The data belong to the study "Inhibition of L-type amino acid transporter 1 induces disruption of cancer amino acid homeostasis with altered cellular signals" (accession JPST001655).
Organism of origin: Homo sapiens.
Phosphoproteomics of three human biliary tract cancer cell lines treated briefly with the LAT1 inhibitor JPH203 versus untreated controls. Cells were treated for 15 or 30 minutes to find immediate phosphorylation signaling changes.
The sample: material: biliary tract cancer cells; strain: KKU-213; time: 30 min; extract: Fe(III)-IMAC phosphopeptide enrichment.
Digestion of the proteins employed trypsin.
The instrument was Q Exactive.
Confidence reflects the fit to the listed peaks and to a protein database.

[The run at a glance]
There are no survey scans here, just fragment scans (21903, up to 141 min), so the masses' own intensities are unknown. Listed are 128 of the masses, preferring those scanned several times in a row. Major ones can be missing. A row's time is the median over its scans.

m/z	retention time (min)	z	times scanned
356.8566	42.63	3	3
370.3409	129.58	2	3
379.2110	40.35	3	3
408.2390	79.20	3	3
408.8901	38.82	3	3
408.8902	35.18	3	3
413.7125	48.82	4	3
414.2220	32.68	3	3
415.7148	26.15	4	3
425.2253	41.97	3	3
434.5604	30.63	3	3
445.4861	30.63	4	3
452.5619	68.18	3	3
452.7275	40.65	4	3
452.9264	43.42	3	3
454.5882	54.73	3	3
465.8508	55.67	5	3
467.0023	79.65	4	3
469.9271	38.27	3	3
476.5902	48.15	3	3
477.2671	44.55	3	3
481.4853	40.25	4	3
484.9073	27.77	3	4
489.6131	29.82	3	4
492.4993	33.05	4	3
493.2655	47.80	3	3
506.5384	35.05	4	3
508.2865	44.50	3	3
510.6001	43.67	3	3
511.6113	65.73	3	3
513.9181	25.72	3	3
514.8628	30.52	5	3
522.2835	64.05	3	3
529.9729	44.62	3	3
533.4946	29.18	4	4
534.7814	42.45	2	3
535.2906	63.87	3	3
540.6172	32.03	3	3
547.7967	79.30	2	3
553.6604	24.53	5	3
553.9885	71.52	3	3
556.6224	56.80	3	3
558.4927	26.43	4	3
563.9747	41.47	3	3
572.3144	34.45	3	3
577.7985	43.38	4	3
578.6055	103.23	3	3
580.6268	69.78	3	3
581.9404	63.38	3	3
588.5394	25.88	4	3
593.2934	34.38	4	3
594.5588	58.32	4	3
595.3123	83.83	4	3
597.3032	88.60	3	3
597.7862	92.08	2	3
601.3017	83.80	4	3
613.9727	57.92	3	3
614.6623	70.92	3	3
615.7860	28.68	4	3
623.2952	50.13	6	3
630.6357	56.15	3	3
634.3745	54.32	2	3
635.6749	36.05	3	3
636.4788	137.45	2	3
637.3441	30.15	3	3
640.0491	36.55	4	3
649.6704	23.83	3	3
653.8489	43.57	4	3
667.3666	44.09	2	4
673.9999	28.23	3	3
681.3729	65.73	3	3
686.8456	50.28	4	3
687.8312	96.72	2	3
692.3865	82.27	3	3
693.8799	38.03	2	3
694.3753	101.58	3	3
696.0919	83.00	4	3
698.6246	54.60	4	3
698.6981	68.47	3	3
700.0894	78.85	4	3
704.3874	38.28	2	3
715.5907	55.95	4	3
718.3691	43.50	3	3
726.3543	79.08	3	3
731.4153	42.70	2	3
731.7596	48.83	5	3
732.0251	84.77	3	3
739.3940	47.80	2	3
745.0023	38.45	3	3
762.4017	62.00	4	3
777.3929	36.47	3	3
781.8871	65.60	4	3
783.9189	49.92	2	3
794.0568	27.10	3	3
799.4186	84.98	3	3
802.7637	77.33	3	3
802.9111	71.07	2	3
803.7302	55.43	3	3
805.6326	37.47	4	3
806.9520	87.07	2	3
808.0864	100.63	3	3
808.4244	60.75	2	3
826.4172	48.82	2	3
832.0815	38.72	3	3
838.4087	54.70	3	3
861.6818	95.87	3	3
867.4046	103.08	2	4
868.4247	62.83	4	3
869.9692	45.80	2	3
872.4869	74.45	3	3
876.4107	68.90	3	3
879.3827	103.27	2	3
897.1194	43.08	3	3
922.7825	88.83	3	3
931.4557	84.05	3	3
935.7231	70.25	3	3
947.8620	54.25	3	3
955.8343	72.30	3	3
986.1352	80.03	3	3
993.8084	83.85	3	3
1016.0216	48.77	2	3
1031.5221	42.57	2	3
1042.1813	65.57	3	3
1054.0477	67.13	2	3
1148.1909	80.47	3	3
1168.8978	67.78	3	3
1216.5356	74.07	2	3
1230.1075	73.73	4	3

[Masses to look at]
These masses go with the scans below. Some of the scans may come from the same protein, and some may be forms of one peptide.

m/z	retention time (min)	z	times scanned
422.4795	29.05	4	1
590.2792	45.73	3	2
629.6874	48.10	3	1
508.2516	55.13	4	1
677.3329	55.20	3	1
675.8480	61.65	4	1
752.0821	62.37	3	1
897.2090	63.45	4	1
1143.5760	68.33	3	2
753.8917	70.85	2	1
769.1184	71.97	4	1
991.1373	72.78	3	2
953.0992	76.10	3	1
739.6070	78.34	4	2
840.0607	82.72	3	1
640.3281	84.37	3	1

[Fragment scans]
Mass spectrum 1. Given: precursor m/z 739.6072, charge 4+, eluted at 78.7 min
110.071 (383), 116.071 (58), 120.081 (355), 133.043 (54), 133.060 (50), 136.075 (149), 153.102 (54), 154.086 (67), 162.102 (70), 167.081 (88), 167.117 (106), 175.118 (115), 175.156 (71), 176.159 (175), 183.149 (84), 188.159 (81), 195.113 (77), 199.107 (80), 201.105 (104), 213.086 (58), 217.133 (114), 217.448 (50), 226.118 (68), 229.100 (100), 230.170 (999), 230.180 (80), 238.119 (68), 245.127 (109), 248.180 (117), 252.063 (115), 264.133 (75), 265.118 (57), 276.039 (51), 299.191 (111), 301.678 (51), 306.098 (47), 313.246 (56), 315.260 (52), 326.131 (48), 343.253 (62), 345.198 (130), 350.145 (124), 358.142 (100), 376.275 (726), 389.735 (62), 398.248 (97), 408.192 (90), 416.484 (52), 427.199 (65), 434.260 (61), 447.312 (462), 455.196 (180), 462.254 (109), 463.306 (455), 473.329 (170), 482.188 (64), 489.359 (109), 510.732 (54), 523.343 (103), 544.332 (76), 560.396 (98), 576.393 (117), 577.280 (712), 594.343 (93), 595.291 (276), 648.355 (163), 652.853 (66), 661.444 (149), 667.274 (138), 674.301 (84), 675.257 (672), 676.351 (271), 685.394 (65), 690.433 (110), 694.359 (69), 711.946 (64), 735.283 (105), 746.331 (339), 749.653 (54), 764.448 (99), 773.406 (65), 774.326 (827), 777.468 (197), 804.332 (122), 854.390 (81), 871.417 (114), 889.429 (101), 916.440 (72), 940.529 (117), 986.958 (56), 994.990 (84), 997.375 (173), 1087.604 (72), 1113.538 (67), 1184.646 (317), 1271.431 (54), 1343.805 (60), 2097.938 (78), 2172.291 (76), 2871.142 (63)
Annotation:
110.071 imm H
120.081 imm F
136.075 imm Y
230.170 whole tag
350.145 PDH internal
358.142 PME internal
376.275 y1
408.192 PFY internal
455.196 PPME internal
462.254 b2-H3PO4
463.306 y2
576.393 y3
577.280 b3-H3PO4
667.274 PPMEPD internal
675.257 b3
676.351 b4-H3PO4
690.433 y4
746.331 a4
773.406 b5-H3PO4
774.326 b4
777.468 y5
940.529 y6
1087.604 y7
1184.646 y8
Likeliest peptide: [TMT6plex]-S[Phospho]YDVPPPPMEPDHPFYSNISK[TMT6plex] (prob. 0.99)

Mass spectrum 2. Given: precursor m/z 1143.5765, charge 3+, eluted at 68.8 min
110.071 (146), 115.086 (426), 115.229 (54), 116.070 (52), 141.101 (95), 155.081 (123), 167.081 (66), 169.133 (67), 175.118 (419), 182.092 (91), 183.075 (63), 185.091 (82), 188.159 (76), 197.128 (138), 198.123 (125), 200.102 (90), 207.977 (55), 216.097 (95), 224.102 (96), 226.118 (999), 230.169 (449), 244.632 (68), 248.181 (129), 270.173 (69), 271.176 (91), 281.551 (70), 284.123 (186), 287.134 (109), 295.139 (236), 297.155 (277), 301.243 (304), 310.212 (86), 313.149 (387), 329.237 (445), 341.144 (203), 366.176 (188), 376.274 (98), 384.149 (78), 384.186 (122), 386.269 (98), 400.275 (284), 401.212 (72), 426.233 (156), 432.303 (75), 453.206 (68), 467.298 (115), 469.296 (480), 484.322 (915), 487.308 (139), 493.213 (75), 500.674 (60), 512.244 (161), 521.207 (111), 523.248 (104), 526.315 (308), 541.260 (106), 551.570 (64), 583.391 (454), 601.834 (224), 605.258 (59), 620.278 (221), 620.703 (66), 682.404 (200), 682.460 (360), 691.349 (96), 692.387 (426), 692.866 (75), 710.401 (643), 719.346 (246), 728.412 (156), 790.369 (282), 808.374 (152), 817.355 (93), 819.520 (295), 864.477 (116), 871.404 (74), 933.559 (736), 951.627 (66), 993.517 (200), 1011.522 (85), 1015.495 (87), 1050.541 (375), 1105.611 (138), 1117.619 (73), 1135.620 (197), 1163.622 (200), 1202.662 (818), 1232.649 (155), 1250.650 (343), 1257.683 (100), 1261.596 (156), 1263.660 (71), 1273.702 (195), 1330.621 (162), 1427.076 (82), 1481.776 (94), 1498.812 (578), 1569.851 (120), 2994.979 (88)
Annotation:
110.071 imm H
155.081 GP internal
167.081 SP-H2O internal
169.133 VP-CO internal
175.118 y1
185.091 SP internal
197.128 VP internal
198.123 PQ-CO internal
200.102 AQ internal
216.097 QS internal
226.118 PQ internal
230.169 whole tag
271.176 y2-NH3
284.123 PGE internal
287.134 QSA internal
295.139 SPQ-H2O internal
297.155 QAP internal
301.243 a1
310.212 PVL internal
313.149 SPQ internal
329.237 b1
341.144 PGEG internal
384.149 PGDN internal
384.186 PQSA internal
400.275 b2
426.233 ISPQ internal
467.298 y4-NH3
469.296 b3-H2O
484.322 y4
487.308 b3
512.244 PQSAQ internal
521.207 PGDNH internal
526.315 b4-H2O
541.260 PGEGIS internal
583.391 y5
601.834 y11^2
620.278 PGDNHV internal
682.460 y6
692.866 y13-NH3^2
710.401 b6-H3PO4
790.369 b6-H2O
808.374 b6
819.520 y7
864.477 b8-H3PO4
933.559 y8
993.517 b9-H3PO4
1050.541 b10-H3PO4
1105.611 y10
1163.622 b11-H3PO4
1202.662 y11
1250.650 b12-H3PO4
1261.596 b11
1273.702 y12
1330.621 b12-H2O
1481.776 y14-NH3
1498.812 y14
1569.851 y15
Likeliest peptide: [TMT6plex]-VASGPS[Phospho]PGEGISPQSAQAPQAPGDNHVVPVLR (prob. 0.55); else [TMT6plex]-VAS[Phospho]GPSPGEGISPQSAQAPQAPGDNHVVPVLR (prob. 0.45)
The doubt is over which residue is modified.

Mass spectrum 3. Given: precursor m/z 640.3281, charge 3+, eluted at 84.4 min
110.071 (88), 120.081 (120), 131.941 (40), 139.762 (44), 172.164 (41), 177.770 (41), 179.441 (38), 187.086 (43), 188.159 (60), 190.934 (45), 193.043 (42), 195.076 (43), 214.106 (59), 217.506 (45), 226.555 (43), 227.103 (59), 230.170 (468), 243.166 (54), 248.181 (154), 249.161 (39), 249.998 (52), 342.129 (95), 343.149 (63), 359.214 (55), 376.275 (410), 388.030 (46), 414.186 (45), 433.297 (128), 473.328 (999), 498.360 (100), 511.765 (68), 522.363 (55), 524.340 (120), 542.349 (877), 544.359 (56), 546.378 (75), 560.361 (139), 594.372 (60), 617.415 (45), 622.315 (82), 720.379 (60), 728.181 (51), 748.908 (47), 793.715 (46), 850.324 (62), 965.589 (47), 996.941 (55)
Annotation: no ion series assigned
Likeliest peptide: no confident match

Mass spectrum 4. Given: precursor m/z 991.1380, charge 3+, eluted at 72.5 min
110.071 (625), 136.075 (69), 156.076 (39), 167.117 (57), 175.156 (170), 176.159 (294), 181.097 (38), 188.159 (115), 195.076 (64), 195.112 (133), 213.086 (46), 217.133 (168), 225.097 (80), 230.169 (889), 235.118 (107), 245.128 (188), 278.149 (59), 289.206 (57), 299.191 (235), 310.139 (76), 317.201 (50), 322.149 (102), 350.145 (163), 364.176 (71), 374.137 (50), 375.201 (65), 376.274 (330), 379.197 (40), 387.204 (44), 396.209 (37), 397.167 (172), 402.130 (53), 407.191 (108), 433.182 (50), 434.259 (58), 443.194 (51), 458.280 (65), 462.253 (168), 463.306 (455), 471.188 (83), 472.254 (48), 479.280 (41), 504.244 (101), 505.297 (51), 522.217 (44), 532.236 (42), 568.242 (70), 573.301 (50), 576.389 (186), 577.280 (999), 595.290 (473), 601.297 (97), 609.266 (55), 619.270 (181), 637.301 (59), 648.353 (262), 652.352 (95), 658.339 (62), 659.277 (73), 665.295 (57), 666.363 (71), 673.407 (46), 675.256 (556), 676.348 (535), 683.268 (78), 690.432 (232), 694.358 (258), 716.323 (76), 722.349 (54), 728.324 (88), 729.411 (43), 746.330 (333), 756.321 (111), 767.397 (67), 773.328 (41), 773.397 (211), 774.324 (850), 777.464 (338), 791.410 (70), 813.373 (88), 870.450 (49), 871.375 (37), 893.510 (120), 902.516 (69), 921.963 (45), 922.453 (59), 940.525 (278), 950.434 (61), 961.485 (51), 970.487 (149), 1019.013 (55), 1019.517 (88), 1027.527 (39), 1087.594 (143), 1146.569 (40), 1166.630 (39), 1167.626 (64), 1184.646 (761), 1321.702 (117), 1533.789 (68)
Relative to scan 1, the neutral mass is about 15.99 Da heavier. The peaks in common include that scan's y1, y2, y3, y4, y5, y6, y7 and y8.
Annotation:
110.071 imm H
136.075 imm Y
167.117 PP-CO internal
195.112 PP internal
213.086 PD internal
217.133 PF-CO internal
230.169 whole tag
235.118 HP internal
245.128 PF internal
350.145 PDH internal
374.137 PM[Oxidation]E internal
376.274 y1
397.167 b1
462.253 b2-H3PO4
463.306 y2
471.188 PPM[Oxidation]E internal
532.236 a2
568.242 PPPM[Oxidation]E internal
576.389 y3
577.280 b3-H3PO4
609.266 PFYSN internal
652.352 y9-H2O^2
665.295 PPPPM[Oxidation]E internal
673.407 y4-NH3
675.256 b3
676.348 b4-H3PO4
683.268 PPM[Oxidation]EPD internal
690.432 y4
722.349 PFYSNI internal
746.330 a4
767.397 y11^2
773.397 b5-H3PO4
774.324 b4
777.464 y5
870.450 b6-H3PO4
871.375 b5
940.525 y6
1087.594 y7
1166.630 y8-H2O
1167.626 y8-NH3
1184.646 y8
1321.702 y9
1533.789 y11
Likeliest peptide: [TMT6plex]-S[Phospho]YDVPPPPM[Oxidation]EPDHPFYSNISK[TMT6plex] (prob. 0.99)

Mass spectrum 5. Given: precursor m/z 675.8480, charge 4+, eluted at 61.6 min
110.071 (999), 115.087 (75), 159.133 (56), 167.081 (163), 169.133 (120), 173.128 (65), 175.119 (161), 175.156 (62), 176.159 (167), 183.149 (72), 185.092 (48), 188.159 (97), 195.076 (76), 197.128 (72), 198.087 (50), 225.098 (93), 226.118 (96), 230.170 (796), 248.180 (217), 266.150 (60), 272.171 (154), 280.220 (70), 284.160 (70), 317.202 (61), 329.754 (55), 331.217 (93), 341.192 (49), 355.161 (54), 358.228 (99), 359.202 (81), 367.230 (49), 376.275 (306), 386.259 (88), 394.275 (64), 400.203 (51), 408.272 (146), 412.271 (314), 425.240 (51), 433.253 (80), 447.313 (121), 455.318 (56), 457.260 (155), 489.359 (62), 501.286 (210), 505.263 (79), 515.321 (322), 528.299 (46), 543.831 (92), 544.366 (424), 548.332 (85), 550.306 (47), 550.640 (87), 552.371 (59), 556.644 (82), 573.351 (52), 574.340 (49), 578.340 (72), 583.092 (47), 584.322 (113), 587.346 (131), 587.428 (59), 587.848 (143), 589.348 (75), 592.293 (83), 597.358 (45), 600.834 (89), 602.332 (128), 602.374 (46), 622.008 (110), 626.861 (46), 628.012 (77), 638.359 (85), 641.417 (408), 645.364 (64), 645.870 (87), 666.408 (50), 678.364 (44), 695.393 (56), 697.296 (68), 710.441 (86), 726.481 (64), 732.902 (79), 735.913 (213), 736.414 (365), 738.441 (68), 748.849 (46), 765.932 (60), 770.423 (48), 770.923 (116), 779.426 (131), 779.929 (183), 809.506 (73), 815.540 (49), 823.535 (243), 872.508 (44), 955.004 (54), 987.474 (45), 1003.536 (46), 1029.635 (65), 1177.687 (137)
Annotation:
110.071 imm H
230.170 whole tag
266.150 PPA internal
376.275 y1
408.272 b3^2
447.313 y2
515.321 b5^2
543.831 b6^2
544.366 y3
578.340 b7-H2O^2
587.346 b7^2
587.428 b1
587.848 b7^2 13C
641.417 y4
710.441 y5-H3PO4
735.913 b10-H3PO4^2
736.414 b10-H3PO4^2 13C
779.426 b11-H3PO4^2
779.929 b11-H3PO4^2 13C
809.506 y6-H3PO4
815.540 b3
1029.635 b5
Likeliest peptide: [TMT6plex]-K[TMT6plex]VEVDGSLS[Phospho]DSHVS[Phospho]PPAK[TMT6plex] via the M+1 peak (prob. 0.70); else [TMT6plex]-K[TMT6plex]VEVDGS[Phospho]LSDSHVS[Phospho]PPAK[TMT6plex] via the M+1 peak (prob. 0.15); else [TMT6plex]-K[TMT6plex]VEVDGSLSDS[Phospho]HVS[Phospho]PPAK[TMT6plex] via the M+1 peak (prob. 0.10)
The doubt is over which residue is modified.

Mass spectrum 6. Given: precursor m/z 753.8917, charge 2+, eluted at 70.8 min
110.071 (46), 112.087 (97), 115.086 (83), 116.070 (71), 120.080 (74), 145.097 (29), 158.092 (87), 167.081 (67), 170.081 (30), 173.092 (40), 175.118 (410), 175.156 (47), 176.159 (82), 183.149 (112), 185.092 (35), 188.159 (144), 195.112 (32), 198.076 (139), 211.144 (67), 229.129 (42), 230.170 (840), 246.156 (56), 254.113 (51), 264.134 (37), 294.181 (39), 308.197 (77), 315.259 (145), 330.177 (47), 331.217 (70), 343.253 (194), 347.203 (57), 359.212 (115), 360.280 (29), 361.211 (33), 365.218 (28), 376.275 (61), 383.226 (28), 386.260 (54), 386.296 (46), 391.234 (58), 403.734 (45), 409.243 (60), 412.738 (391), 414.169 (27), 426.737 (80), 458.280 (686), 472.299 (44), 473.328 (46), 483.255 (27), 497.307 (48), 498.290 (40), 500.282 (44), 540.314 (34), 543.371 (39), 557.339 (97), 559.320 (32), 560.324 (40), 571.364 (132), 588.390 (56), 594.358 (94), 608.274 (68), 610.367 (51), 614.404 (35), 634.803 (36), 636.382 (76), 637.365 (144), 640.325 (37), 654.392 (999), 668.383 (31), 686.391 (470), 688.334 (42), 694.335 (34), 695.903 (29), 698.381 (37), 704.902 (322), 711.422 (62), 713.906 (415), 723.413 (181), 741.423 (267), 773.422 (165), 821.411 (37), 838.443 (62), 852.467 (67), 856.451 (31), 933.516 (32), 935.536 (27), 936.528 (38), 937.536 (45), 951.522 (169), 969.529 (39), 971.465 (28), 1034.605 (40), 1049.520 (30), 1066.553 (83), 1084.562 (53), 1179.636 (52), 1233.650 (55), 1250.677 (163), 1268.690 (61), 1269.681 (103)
Annotation:
112.087 imm R-NH3
145.097 TA-CO internal
158.092 y1-NH3
173.092 TA internal
175.118 y1
183.149 PI-CO internal
195.112 PP internal
211.144 PI internal
229.129 y2-NH3
230.170 whole tag
246.156 y2
308.197 PPI internal
315.259 a1
330.177 y3-NH3
343.253 b1
347.203 y3
383.226 PITA internal
409.243 PPIT internal
458.280 b2
540.314 y5-NH3
543.371 a3
557.339 y5
571.364 b3
636.382 y6-H2O
637.365 y6-NH3
654.392 y6
668.383 b4-H2O
686.391 b4
704.902 p-H3PO4^2
723.413 y7-H3PO4
838.443 y8-H3PO4
852.467 b6-H3PO4
951.522 y9-H3PO4
1066.553 y10-H3PO4
Likeliest peptide: [TMT6plex]-LDIDS[Phospho]PPITAR (prob. 0.99)

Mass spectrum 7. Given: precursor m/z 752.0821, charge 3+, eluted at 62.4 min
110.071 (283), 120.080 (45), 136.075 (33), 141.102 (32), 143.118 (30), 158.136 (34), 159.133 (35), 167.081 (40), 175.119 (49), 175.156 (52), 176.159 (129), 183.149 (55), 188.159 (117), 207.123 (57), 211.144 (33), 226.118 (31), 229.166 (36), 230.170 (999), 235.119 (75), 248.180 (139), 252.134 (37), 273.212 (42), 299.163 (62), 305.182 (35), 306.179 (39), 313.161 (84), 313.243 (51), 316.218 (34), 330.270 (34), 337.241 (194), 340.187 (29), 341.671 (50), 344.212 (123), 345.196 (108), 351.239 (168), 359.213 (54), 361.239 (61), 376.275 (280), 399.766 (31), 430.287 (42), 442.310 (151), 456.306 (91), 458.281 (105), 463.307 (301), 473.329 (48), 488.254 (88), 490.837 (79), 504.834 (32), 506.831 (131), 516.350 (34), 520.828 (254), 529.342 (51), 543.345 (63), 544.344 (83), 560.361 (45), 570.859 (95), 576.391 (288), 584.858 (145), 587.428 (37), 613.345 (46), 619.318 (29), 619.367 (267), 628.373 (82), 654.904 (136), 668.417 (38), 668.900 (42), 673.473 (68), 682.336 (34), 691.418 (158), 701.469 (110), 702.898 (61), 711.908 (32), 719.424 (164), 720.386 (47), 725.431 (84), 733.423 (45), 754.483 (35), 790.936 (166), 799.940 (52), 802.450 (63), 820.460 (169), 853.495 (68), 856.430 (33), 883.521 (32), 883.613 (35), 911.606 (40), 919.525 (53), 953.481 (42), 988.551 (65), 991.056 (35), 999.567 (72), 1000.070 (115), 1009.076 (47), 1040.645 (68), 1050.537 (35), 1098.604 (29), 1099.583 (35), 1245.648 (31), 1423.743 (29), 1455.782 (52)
Annotation:
230.170 whole tag
316.218 a1
340.187 PLE internal
344.212 b1
351.239 b2^2
376.275 y1
399.766 b3^2
456.306 b4^2
463.307 y2
520.828 b5^2
576.391 y3
584.858 b6^2
619.367 b7-H3PO4^2
668.900 b8-H3PO4^2
673.473 a2
691.418 y4
701.469 b2
719.424 p-H3PO4^3
733.423 b9-H3PO4^2
790.936 b10-H3PO4^2
802.450 y5-H2O
820.460 y5
883.613 a4
911.606 b4
919.525 y6
988.551 y7-H3PO4
1040.645 b5
1245.648 y9-H3PO4
1455.782 y11-H3PO4
Likeliest peptide: [TMT6plex]-NK[TMT6plex]PLEQS[Phospho]VEDLSK[TMT6plex] (prob. 0.99)

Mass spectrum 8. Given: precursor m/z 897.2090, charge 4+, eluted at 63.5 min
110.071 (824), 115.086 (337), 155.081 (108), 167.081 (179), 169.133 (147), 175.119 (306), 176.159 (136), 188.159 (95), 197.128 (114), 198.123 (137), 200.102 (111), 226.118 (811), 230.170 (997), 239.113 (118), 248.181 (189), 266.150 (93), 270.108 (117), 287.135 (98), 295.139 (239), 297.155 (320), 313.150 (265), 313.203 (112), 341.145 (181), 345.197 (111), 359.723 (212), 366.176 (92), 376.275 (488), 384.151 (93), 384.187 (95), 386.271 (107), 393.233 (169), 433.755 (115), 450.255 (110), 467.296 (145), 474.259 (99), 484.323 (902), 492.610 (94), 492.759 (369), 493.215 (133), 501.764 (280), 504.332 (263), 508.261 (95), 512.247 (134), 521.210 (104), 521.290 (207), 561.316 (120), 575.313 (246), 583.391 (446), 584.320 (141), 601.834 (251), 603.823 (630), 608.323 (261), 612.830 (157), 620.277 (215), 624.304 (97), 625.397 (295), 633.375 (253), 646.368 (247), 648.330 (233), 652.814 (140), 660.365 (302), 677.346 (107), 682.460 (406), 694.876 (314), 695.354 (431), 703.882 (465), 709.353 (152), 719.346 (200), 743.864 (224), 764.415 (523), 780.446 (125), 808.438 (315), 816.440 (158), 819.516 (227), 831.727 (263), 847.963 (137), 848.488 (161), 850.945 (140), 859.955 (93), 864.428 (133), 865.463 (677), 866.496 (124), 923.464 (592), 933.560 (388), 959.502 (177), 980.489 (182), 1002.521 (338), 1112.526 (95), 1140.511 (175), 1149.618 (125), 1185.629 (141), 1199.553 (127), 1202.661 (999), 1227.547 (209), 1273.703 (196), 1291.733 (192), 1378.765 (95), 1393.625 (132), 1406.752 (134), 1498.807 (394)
Annotation:
110.071 imm H
175.119 y1
226.118 APG internal
230.170 whole tag
270.108 PGD internal
287.135 QSA internal
295.139 SPQ-H2O internal
297.155 QAP internal
313.150 SPQ internal
313.203 b4-H3PO4^2
341.145 PGEG internal
384.151 PGDN internal
384.187 PQSA internal
386.271 b1
433.755 b7-H3PO4^2
467.296 y4-NH3
484.323 y4
512.247 PQSAQ internal
521.210 PGDNH internal
575.313 b10-H3PO4^2
583.391 y5
601.834 y11^2
603.823 b11-H3PO4^2
620.277 PGDNHV internal
624.304 b10^2
625.397 b4-H3PO4
652.814 b11^2
660.365 b12-H3PO4^2
682.460 y6
703.882 b13-H3PO4^2
709.353 b12^2
743.864 b13-H2O^2
816.440 b15-H3PO4^2
819.516 y7
859.955 b16-H3PO4^2
866.496 b7-H3PO4
933.560 y8
959.502 b18-H3PO4^2
1149.618 b10-H3PO4
1185.629 y11-NH3
1202.661 y11
1273.703 y12
1406.752 b13-H3PO4
1498.807 y14
Likeliest peptide: [TMT6plex]-RVAS[Phospho]GPSPGEGISPQSAQAPQAPGDNHVVPVLR via the M+1 peak (prob. 0.80); else [TMT6plex]-RVASGPS[Phospho]PGEGISPQSAQAPQAPGDNHVVPVLR via the M+1 peak (prob. 0.20)
The doubt is over which residue is modified.

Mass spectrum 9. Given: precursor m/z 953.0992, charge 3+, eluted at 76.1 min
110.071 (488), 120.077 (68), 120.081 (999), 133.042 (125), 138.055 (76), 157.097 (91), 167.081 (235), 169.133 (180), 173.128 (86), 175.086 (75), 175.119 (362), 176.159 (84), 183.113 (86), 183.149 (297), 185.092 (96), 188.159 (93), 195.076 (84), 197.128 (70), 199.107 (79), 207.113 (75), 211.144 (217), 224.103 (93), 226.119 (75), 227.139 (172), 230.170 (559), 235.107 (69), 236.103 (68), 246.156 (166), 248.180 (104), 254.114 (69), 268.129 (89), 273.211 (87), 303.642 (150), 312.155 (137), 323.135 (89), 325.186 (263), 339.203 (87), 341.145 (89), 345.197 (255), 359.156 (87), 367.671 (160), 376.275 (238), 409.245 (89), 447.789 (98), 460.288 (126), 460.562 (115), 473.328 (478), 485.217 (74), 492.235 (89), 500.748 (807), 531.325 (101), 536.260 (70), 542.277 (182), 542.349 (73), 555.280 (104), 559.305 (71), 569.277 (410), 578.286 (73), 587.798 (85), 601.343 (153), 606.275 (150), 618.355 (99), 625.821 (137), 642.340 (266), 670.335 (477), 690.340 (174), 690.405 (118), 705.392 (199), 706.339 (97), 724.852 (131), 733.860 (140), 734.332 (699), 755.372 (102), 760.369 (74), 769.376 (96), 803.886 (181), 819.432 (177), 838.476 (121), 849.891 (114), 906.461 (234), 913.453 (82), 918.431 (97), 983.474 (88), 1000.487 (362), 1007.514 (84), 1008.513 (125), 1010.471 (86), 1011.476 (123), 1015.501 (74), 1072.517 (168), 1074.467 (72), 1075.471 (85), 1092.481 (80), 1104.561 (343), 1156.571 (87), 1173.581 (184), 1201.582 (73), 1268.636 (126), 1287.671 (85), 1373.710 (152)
Annotation:
120.081 imm F
175.119 y1
230.170 whole tag
246.156 y2
345.197 b1
359.156 PSSS internal
460.288 y4
492.235 b2
531.325 y5
542.277 b3-CH4SO
578.286 a3
606.275 b3
618.355 y6
670.335 b4-CH4SO
705.392 y7
706.339 a4
734.332 b4
819.432 y8
906.461 y9
1007.514 y10
1074.467 b8-H2O
1075.471 b8-H2O 13C
1092.481 b8
1104.561 y11
1173.581 y12-H3PO4
1373.710 y14-H3PO4
Likeliest peptide: [TMT6plex]-DM[Oxidation]NQPSSSFFSIS[Phospho]PTSNSSATIAR (prob. 0.95)

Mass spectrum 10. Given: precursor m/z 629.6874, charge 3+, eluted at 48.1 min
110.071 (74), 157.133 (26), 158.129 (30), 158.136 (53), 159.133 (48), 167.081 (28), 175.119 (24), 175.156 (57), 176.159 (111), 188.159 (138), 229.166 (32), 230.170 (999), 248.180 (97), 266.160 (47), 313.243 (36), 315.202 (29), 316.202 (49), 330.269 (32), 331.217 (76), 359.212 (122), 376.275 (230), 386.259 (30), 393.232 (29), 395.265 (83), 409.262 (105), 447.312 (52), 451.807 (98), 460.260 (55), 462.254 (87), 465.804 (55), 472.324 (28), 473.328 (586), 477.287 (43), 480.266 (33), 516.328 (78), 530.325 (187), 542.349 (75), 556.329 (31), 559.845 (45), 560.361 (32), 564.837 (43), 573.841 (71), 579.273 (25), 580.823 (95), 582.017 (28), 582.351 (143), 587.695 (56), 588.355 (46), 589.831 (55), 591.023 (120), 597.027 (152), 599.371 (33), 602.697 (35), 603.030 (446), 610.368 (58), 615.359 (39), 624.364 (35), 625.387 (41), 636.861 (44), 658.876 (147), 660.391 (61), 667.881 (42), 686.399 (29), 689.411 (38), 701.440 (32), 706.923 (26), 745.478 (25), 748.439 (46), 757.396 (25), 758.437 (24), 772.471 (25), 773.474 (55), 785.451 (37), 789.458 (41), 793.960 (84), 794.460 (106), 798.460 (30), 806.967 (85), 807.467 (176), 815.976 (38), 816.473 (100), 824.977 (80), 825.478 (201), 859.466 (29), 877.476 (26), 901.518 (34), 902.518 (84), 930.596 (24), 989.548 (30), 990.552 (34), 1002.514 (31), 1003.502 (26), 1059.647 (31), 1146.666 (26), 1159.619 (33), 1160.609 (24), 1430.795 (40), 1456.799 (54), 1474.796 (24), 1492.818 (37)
Annotation:
230.170 whole tag
331.217 a1
359.212 b1
376.275 y1
409.262 b3^2
460.260 b2
465.804 b4^2
473.328 y2
530.325 b5^2
542.349 y3-H2O
560.361 y3
564.837 b6-H2O^2
573.841 b6^2
597.027 p-H3PO4^3
615.359 b7-H3PO4^2
658.876 b8-H3PO4^2
701.440 TK[TMT6plex]LE internal
859.466 y6-H3PO4
930.596 b4
1059.647 b5
1146.666 b6
Likeliest peptide: [TMT6plex]-ETK[TMT6plex]LEST[Phospho]SPK[TMT6plex] (prob. 0.40); else [TMT6plex]-ETK[TMT6plex]LESTS[Phospho]PK[TMT6plex] (prob. 0.30); else [TMT6plex]-ETK[TMT6plex]LES[Phospho]TSPK[TMT6plex] (prob. 0.25)
The doubt is over which residue is modified.

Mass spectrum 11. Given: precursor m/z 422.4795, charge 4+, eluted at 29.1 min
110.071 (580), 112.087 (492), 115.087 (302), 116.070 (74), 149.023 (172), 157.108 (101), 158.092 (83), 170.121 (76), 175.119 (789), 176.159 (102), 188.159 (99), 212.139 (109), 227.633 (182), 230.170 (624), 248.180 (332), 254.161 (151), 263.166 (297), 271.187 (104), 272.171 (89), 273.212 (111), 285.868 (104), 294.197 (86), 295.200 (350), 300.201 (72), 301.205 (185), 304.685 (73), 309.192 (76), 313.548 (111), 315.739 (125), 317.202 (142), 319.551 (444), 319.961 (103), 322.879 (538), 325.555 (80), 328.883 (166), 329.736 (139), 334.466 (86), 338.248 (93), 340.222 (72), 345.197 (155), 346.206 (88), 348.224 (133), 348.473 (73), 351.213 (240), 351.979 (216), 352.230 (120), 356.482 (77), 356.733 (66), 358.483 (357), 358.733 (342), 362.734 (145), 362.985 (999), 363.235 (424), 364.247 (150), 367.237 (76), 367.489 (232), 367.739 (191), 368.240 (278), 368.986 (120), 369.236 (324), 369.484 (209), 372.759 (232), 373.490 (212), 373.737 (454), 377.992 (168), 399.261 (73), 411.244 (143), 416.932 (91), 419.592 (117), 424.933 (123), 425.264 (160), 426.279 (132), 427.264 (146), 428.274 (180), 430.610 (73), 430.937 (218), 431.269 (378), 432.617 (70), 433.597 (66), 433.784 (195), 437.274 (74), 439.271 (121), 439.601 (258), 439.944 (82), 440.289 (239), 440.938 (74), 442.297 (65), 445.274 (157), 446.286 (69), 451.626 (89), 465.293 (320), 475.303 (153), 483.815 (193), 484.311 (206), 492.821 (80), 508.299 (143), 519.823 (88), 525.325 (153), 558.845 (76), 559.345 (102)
Annotation: no ion series assigned
Likeliest peptide: none found

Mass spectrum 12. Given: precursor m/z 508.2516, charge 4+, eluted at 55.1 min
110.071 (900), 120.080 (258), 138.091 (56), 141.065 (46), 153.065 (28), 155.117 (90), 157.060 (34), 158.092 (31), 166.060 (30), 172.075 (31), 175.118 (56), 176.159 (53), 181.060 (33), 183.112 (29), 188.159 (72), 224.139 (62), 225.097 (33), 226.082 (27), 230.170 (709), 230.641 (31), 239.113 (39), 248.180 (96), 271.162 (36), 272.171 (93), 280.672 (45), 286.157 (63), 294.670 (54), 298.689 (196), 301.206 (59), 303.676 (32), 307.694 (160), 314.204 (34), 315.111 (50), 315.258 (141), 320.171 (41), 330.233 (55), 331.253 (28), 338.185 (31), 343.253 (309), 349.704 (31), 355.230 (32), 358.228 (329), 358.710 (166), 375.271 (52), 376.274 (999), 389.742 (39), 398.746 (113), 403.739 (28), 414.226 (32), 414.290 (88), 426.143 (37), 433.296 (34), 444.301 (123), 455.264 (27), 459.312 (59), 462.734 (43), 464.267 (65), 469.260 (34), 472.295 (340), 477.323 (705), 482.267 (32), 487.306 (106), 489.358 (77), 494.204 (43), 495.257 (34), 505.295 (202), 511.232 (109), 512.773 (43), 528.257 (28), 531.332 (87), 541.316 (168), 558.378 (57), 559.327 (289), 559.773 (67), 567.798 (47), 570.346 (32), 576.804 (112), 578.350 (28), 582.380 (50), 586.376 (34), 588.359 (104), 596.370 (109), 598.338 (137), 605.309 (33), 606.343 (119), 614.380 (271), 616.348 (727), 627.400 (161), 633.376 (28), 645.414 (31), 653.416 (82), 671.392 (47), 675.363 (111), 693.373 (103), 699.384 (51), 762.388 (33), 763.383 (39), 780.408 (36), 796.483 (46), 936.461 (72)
Annotation:
110.071 imm H
230.170 whole tag
239.113 HT internal
298.689 y3-H2O^2
307.694 y3^2
315.258 a1
343.253 b1
355.230 y4-H2O^2
376.274 y1
398.746 y5-H3PO4^2
444.301 a2
459.312 y2-H2O
464.267 y6-H3PO4^2
472.295 b2
477.323 y2
531.332 a3
541.316 b3-H2O
559.327 b3
596.370 y3-H2O
598.338 b4-H2O
614.380 y3
616.348 b4
699.384 b5-CH4SO
763.383 b5
796.483 y5-H3PO4
Likeliest peptide: [TMT6plex]-LESGM[Oxidation]QNMS[Phospho]IHTK[TMT6plex] (prob. 0.95)

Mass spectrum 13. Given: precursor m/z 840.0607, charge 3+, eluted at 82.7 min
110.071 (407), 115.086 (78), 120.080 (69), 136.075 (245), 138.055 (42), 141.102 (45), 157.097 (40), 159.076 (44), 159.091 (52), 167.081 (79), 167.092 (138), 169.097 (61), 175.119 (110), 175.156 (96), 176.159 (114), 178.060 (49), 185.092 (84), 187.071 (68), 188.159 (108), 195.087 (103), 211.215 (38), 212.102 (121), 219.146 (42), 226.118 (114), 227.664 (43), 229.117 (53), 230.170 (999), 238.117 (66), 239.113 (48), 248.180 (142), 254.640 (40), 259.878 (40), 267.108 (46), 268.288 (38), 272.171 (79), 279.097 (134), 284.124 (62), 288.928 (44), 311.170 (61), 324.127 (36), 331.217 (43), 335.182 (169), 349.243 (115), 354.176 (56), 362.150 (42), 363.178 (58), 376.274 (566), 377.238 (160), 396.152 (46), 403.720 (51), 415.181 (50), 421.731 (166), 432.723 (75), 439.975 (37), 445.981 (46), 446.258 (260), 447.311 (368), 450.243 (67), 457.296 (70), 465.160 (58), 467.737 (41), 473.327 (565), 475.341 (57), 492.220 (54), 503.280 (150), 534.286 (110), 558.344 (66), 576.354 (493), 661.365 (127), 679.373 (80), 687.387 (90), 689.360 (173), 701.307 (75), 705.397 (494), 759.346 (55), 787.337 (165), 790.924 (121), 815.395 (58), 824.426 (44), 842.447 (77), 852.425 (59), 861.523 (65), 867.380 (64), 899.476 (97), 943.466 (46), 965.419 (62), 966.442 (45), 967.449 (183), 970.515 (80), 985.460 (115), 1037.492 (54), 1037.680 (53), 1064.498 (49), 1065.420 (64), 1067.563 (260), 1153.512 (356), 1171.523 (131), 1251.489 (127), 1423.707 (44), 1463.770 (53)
Annotation:
110.071 imm H
120.080 imm F
136.075 imm Y
141.102 PA-CO internal
157.097 SP-CO internal
159.076 DA-CO internal
159.091 imm W
167.081 SP-H2O internal
167.092 GH-CO internal
169.097 PA internal
185.092 SP internal
187.071 DA internal
195.087 GH internal
226.118 PAG internal
229.117 DL internal
230.170 whole tag
239.113 HE-CO internal
267.108 HE internal
279.097 YD internal
324.127 GHE internal
349.243 a1
363.178 PAGH internal
376.274 y1
377.238 b1
396.152 HEE internal
415.181 DADL internal
421.731 y5^2
446.258 b2-H3PO4
447.311 y2
450.243 y6^2
465.160 YDAD internal
492.220 PAGHE internal
503.280 b3-H3PO4
534.286 y8^2
558.344 y3-H2O
576.354 y3
687.387 y4-H2O
689.360 b4-H3PO4
705.397 y4
759.346 a4
787.337 b4
842.447 y5
852.425 b5-H3PO4
899.476 y6
967.449 b6-H3PO4
970.515 y7
1065.420 b6
1067.563 y8
1153.512 b8-H3PO4
1251.489 b8
Likeliest peptide: [TMT6plex]-FS[Phospho]GWYDADLSPAGHEEAK[TMT6plex] (prob. 0.99)

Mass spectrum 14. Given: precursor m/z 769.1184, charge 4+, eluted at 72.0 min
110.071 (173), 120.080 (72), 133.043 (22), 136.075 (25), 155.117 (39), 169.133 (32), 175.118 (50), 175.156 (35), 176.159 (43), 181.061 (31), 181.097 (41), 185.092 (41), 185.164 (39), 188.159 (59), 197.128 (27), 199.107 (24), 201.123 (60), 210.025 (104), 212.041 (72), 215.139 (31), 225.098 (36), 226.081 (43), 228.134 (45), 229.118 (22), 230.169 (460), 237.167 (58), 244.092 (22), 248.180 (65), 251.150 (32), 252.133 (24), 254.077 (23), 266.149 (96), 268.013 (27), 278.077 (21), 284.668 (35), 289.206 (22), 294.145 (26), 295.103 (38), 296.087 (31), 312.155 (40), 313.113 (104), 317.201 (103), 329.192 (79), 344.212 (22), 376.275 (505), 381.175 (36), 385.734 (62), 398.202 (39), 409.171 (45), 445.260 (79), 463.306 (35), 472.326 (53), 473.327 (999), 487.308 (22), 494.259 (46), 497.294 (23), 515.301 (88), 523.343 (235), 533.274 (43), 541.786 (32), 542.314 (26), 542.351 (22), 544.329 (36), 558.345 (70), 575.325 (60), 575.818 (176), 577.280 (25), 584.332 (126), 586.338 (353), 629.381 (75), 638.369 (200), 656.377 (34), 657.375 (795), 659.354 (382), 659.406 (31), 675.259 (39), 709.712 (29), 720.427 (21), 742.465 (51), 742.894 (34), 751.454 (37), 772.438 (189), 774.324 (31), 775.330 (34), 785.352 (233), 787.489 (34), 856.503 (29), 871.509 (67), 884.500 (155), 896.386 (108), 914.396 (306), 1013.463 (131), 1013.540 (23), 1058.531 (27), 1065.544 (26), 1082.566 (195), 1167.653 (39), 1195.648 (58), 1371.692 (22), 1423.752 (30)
Annotation:
110.071 imm H
120.080 imm F
133.043 imm C(cam)
230.169 whole tag
344.212 b1
376.275 y1
445.260 b2
523.343 y2
544.329 b3
638.369 y3
659.354 b4
751.454 y4
772.438 b5
871.509 b6
Likeliest peptide: [TMT6plex]-NTVDLVTTC[Carbamidomethyl]HIHS[Phospho]SSDDEIDFK[TMT6plex] via the M+2 peak (prob. 0.20); else [TMT6plex]-NTVDLVT[Phospho]TC[Carbamidomethyl]HIHSSSDDEIDFK[TMT6plex] via the M+2 peak (prob. 0.20); else [TMT6plex]-NTVDLVTT[Phospho]C[Carbamidomethyl]HIHSSSDDEIDFK[TMT6plex] via the M+2 peak (prob. 0.15); else [TMT6plex]-NTVDLVTTC[Carbamidomethyl]HIHSSS[Phospho]DDEIDFK[TMT6plex] via the M+2 peak (prob. 0.15)
The doubt is over which residue is modified.

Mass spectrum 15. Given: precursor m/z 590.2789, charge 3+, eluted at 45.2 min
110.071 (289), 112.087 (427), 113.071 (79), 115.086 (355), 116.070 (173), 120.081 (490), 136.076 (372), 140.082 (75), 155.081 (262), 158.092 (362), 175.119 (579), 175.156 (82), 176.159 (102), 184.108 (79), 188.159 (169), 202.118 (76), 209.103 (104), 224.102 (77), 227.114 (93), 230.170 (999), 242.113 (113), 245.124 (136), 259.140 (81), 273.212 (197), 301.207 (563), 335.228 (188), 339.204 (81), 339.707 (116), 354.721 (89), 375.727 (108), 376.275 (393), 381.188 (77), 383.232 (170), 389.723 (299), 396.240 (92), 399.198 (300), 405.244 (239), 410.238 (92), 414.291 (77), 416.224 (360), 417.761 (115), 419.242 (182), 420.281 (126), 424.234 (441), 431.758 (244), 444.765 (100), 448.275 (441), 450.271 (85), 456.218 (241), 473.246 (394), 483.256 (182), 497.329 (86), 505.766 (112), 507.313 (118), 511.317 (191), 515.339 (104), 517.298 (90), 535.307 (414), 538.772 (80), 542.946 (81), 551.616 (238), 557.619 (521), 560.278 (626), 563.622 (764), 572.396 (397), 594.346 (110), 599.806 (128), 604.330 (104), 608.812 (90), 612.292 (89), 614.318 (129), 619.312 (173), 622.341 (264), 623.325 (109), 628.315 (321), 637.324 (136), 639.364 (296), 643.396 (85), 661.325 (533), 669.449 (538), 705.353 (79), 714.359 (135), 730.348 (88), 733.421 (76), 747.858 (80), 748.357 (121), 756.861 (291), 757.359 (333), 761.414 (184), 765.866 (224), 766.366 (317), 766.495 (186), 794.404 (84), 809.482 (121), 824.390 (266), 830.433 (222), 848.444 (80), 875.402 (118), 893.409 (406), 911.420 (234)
Annotation:
112.087 imm R-NH3
120.081 imm F
136.076 imm Y
155.081 GP internal
158.092 y1-NH3
175.119 y1
224.102 SGP-H2O internal
230.170 whole tag
242.113 SGP internal
245.124 y2-NH3
273.212 a1
301.207 b1
389.723 b5^2
399.198 y4-NH3
416.224 y4
420.281 a2
424.234 b6-H3PO4^2
448.275 b2
456.218 y5-NH3
473.246 y5
505.766 b7-H3PO4^2
507.313 a3
517.298 b3-H2O
535.307 b3
557.619 p-H3PO4^3
560.278 y6
594.346 a4
599.806 b9-H3PO4^2
604.330 b4-H2O
612.292 y12-H3PO4^2
622.341 b4
628.315 b10-H3PO4^2
661.325 y7
705.353 b12-H3PO4^2
761.414 b5-NH3
824.390 y8
893.409 y9-H3PO4
Likeliest peptide: [TMT6plex]-AFSSRS[Phospho]YTSGPGSR (prob. 0.99)

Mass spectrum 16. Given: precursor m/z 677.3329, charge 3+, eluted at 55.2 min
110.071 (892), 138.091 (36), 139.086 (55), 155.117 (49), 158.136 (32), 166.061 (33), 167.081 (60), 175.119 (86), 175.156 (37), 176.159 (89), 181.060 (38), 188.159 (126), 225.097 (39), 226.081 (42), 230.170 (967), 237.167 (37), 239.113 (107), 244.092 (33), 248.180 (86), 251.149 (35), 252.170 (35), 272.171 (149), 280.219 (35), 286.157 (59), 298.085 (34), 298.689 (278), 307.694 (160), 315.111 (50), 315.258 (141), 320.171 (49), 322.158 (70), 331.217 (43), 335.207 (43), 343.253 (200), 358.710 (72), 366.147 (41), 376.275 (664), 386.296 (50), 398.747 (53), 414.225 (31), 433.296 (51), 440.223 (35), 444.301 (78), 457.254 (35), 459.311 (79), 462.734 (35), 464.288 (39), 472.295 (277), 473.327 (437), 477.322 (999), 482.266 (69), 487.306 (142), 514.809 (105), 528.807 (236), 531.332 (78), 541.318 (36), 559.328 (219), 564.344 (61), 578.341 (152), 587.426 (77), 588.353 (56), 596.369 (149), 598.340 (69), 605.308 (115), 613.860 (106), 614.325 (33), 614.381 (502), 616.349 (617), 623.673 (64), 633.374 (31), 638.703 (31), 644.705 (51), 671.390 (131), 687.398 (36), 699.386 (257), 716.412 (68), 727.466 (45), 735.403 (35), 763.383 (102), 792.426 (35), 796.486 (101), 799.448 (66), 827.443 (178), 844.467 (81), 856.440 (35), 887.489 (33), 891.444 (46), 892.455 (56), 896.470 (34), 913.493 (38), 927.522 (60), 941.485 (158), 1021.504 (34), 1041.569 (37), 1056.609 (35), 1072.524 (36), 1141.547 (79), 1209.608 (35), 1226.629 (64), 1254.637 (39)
The same neutral mass as scan 12, in a different charge state and at about the same time. Recurring here: scan 12's b2, b3, b4, b5, y1, y2, y3 and y3^2.
Annotation:
110.071 imm H
230.170 whole tag
239.113 HT internal
251.149 IH internal
298.689 y3-H2O^2
307.694 y3^2
315.258 a1
343.253 b1
376.275 y1
398.747 y5-H3PO4^2
444.301 a2
459.311 y2-H2O
472.295 b2
477.322 y2
531.332 a3
541.318 b3-H2O
559.328 b3
588.353 a4
596.369 y3-H2O
598.340 b4-H2O
614.381 y3
616.349 b4
699.386 b5-CH4SO
727.466 y4
763.383 b5
796.486 y5-H3PO4
827.443 b6-CH4SO
891.444 b6
927.522 y6-H3PO4
941.485 b7-CH4SO
1041.569 y7-H3PO4
1072.524 b8-CH4SO
Likeliest peptide: [TMT6plex]-LESGM[Oxidation]QNMS[Phospho]IHTK[TMT6plex] (prob. 0.99)

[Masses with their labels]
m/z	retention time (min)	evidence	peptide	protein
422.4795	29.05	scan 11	unassigned	-
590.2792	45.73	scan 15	[TMT6plex]-AFSSRS[Phospho]YTSGPGSR	KRT8 (or a close relative)
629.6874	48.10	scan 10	[TMT6plex]-ETK[TMT6plex]LEST[Phospho]SPK[TMT6plex] (site uncertain)	MLLT1
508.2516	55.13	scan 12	[TMT6plex]-LESGM[Oxidation]QNMS[Phospho]IHTK[TMT6plex]	KRT8 (or a close relative)
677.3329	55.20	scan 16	[TMT6plex]-LESGM[Oxidation]QNMS[Phospho]IHTK[TMT6plex]	KRT8 (or a close relative)
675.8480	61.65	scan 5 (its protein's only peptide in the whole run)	[TMT6plex]-K[TMT6plex]VEVDGSLS[Phospho]DSHVS[Phospho]PPAK[TMT6plex] via the M+1 peak (site uncertain)	ATAD2B (rests on one peptide)
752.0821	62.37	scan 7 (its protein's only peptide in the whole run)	[TMT6plex]-NK[TMT6plex]PLEQS[Phospho]VEDLSK[TMT6plex]	FMNL1 (rests on one peptide)
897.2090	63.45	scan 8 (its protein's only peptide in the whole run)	[TMT6plex]-RVAS[Phospho]GPSPGEGISPQSAQAPQAPGDNHVVPVLR via the M+1 peak (site uncertain)	MVP (rests on one peptide)
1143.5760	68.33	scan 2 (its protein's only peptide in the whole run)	[TMT6plex]-VASGPS[Phospho]PGEGISPQSAQAPQAPGDNHVVPVLR (site uncertain)	MVP (rests on one peptide)
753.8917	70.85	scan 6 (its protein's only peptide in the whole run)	[TMT6plex]-LDIDS[Phospho]PPITAR	PKM (rests on one peptide)
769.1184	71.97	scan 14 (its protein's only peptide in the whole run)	[TMT6plex]-NTVDLVTTC[Carbamidomethyl]HIHS[Phospho]SSDDEIDFK[TMT6plex] via the M+2 peak (only a guess)	PPP6R3, if the peptide is right (rests on one peptide)
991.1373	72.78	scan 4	[TMT6plex]-S[Phospho]YDVPPPPM[Oxidation]EPDHPFYSNISK[TMT6plex]	PGAM1 (or a close relative)
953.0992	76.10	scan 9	[TMT6plex]-DM[Oxidation]NQPSSSFFSIS[Phospho]PTSNSSATIAR	STAU2
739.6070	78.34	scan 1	[TMT6plex]-S[Phospho]YDVPPPPMEPDHPFYSNISK[TMT6plex]	PGAM1 (or a close relative)
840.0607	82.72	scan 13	[TMT6plex]-FS[Phospho]GWYDADLSPAGHEEAK[TMT6plex]	PGAM1
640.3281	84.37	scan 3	unassigned	-

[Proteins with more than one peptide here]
- Scans 1, 4 and 13: 2 peptides of Phosphoglycerate mutase 1 (PGAM1, P18669). These scans cover residues 22-39 and 118-138 of its 254 residues. 1 of the peptides could also come from a close relative.
- Scans 2 and 8: 2 peptides of Major vault protein (MVP, Q14764). These scans cover residues 861-893 of its 893 residues.
- Scans 12, 15 and 16: 2 peptides of Keratin, type II cytoskeletal 8 (KRT8, P05787). These scans cover residues 19-32 and 402-414 of its 483 residues.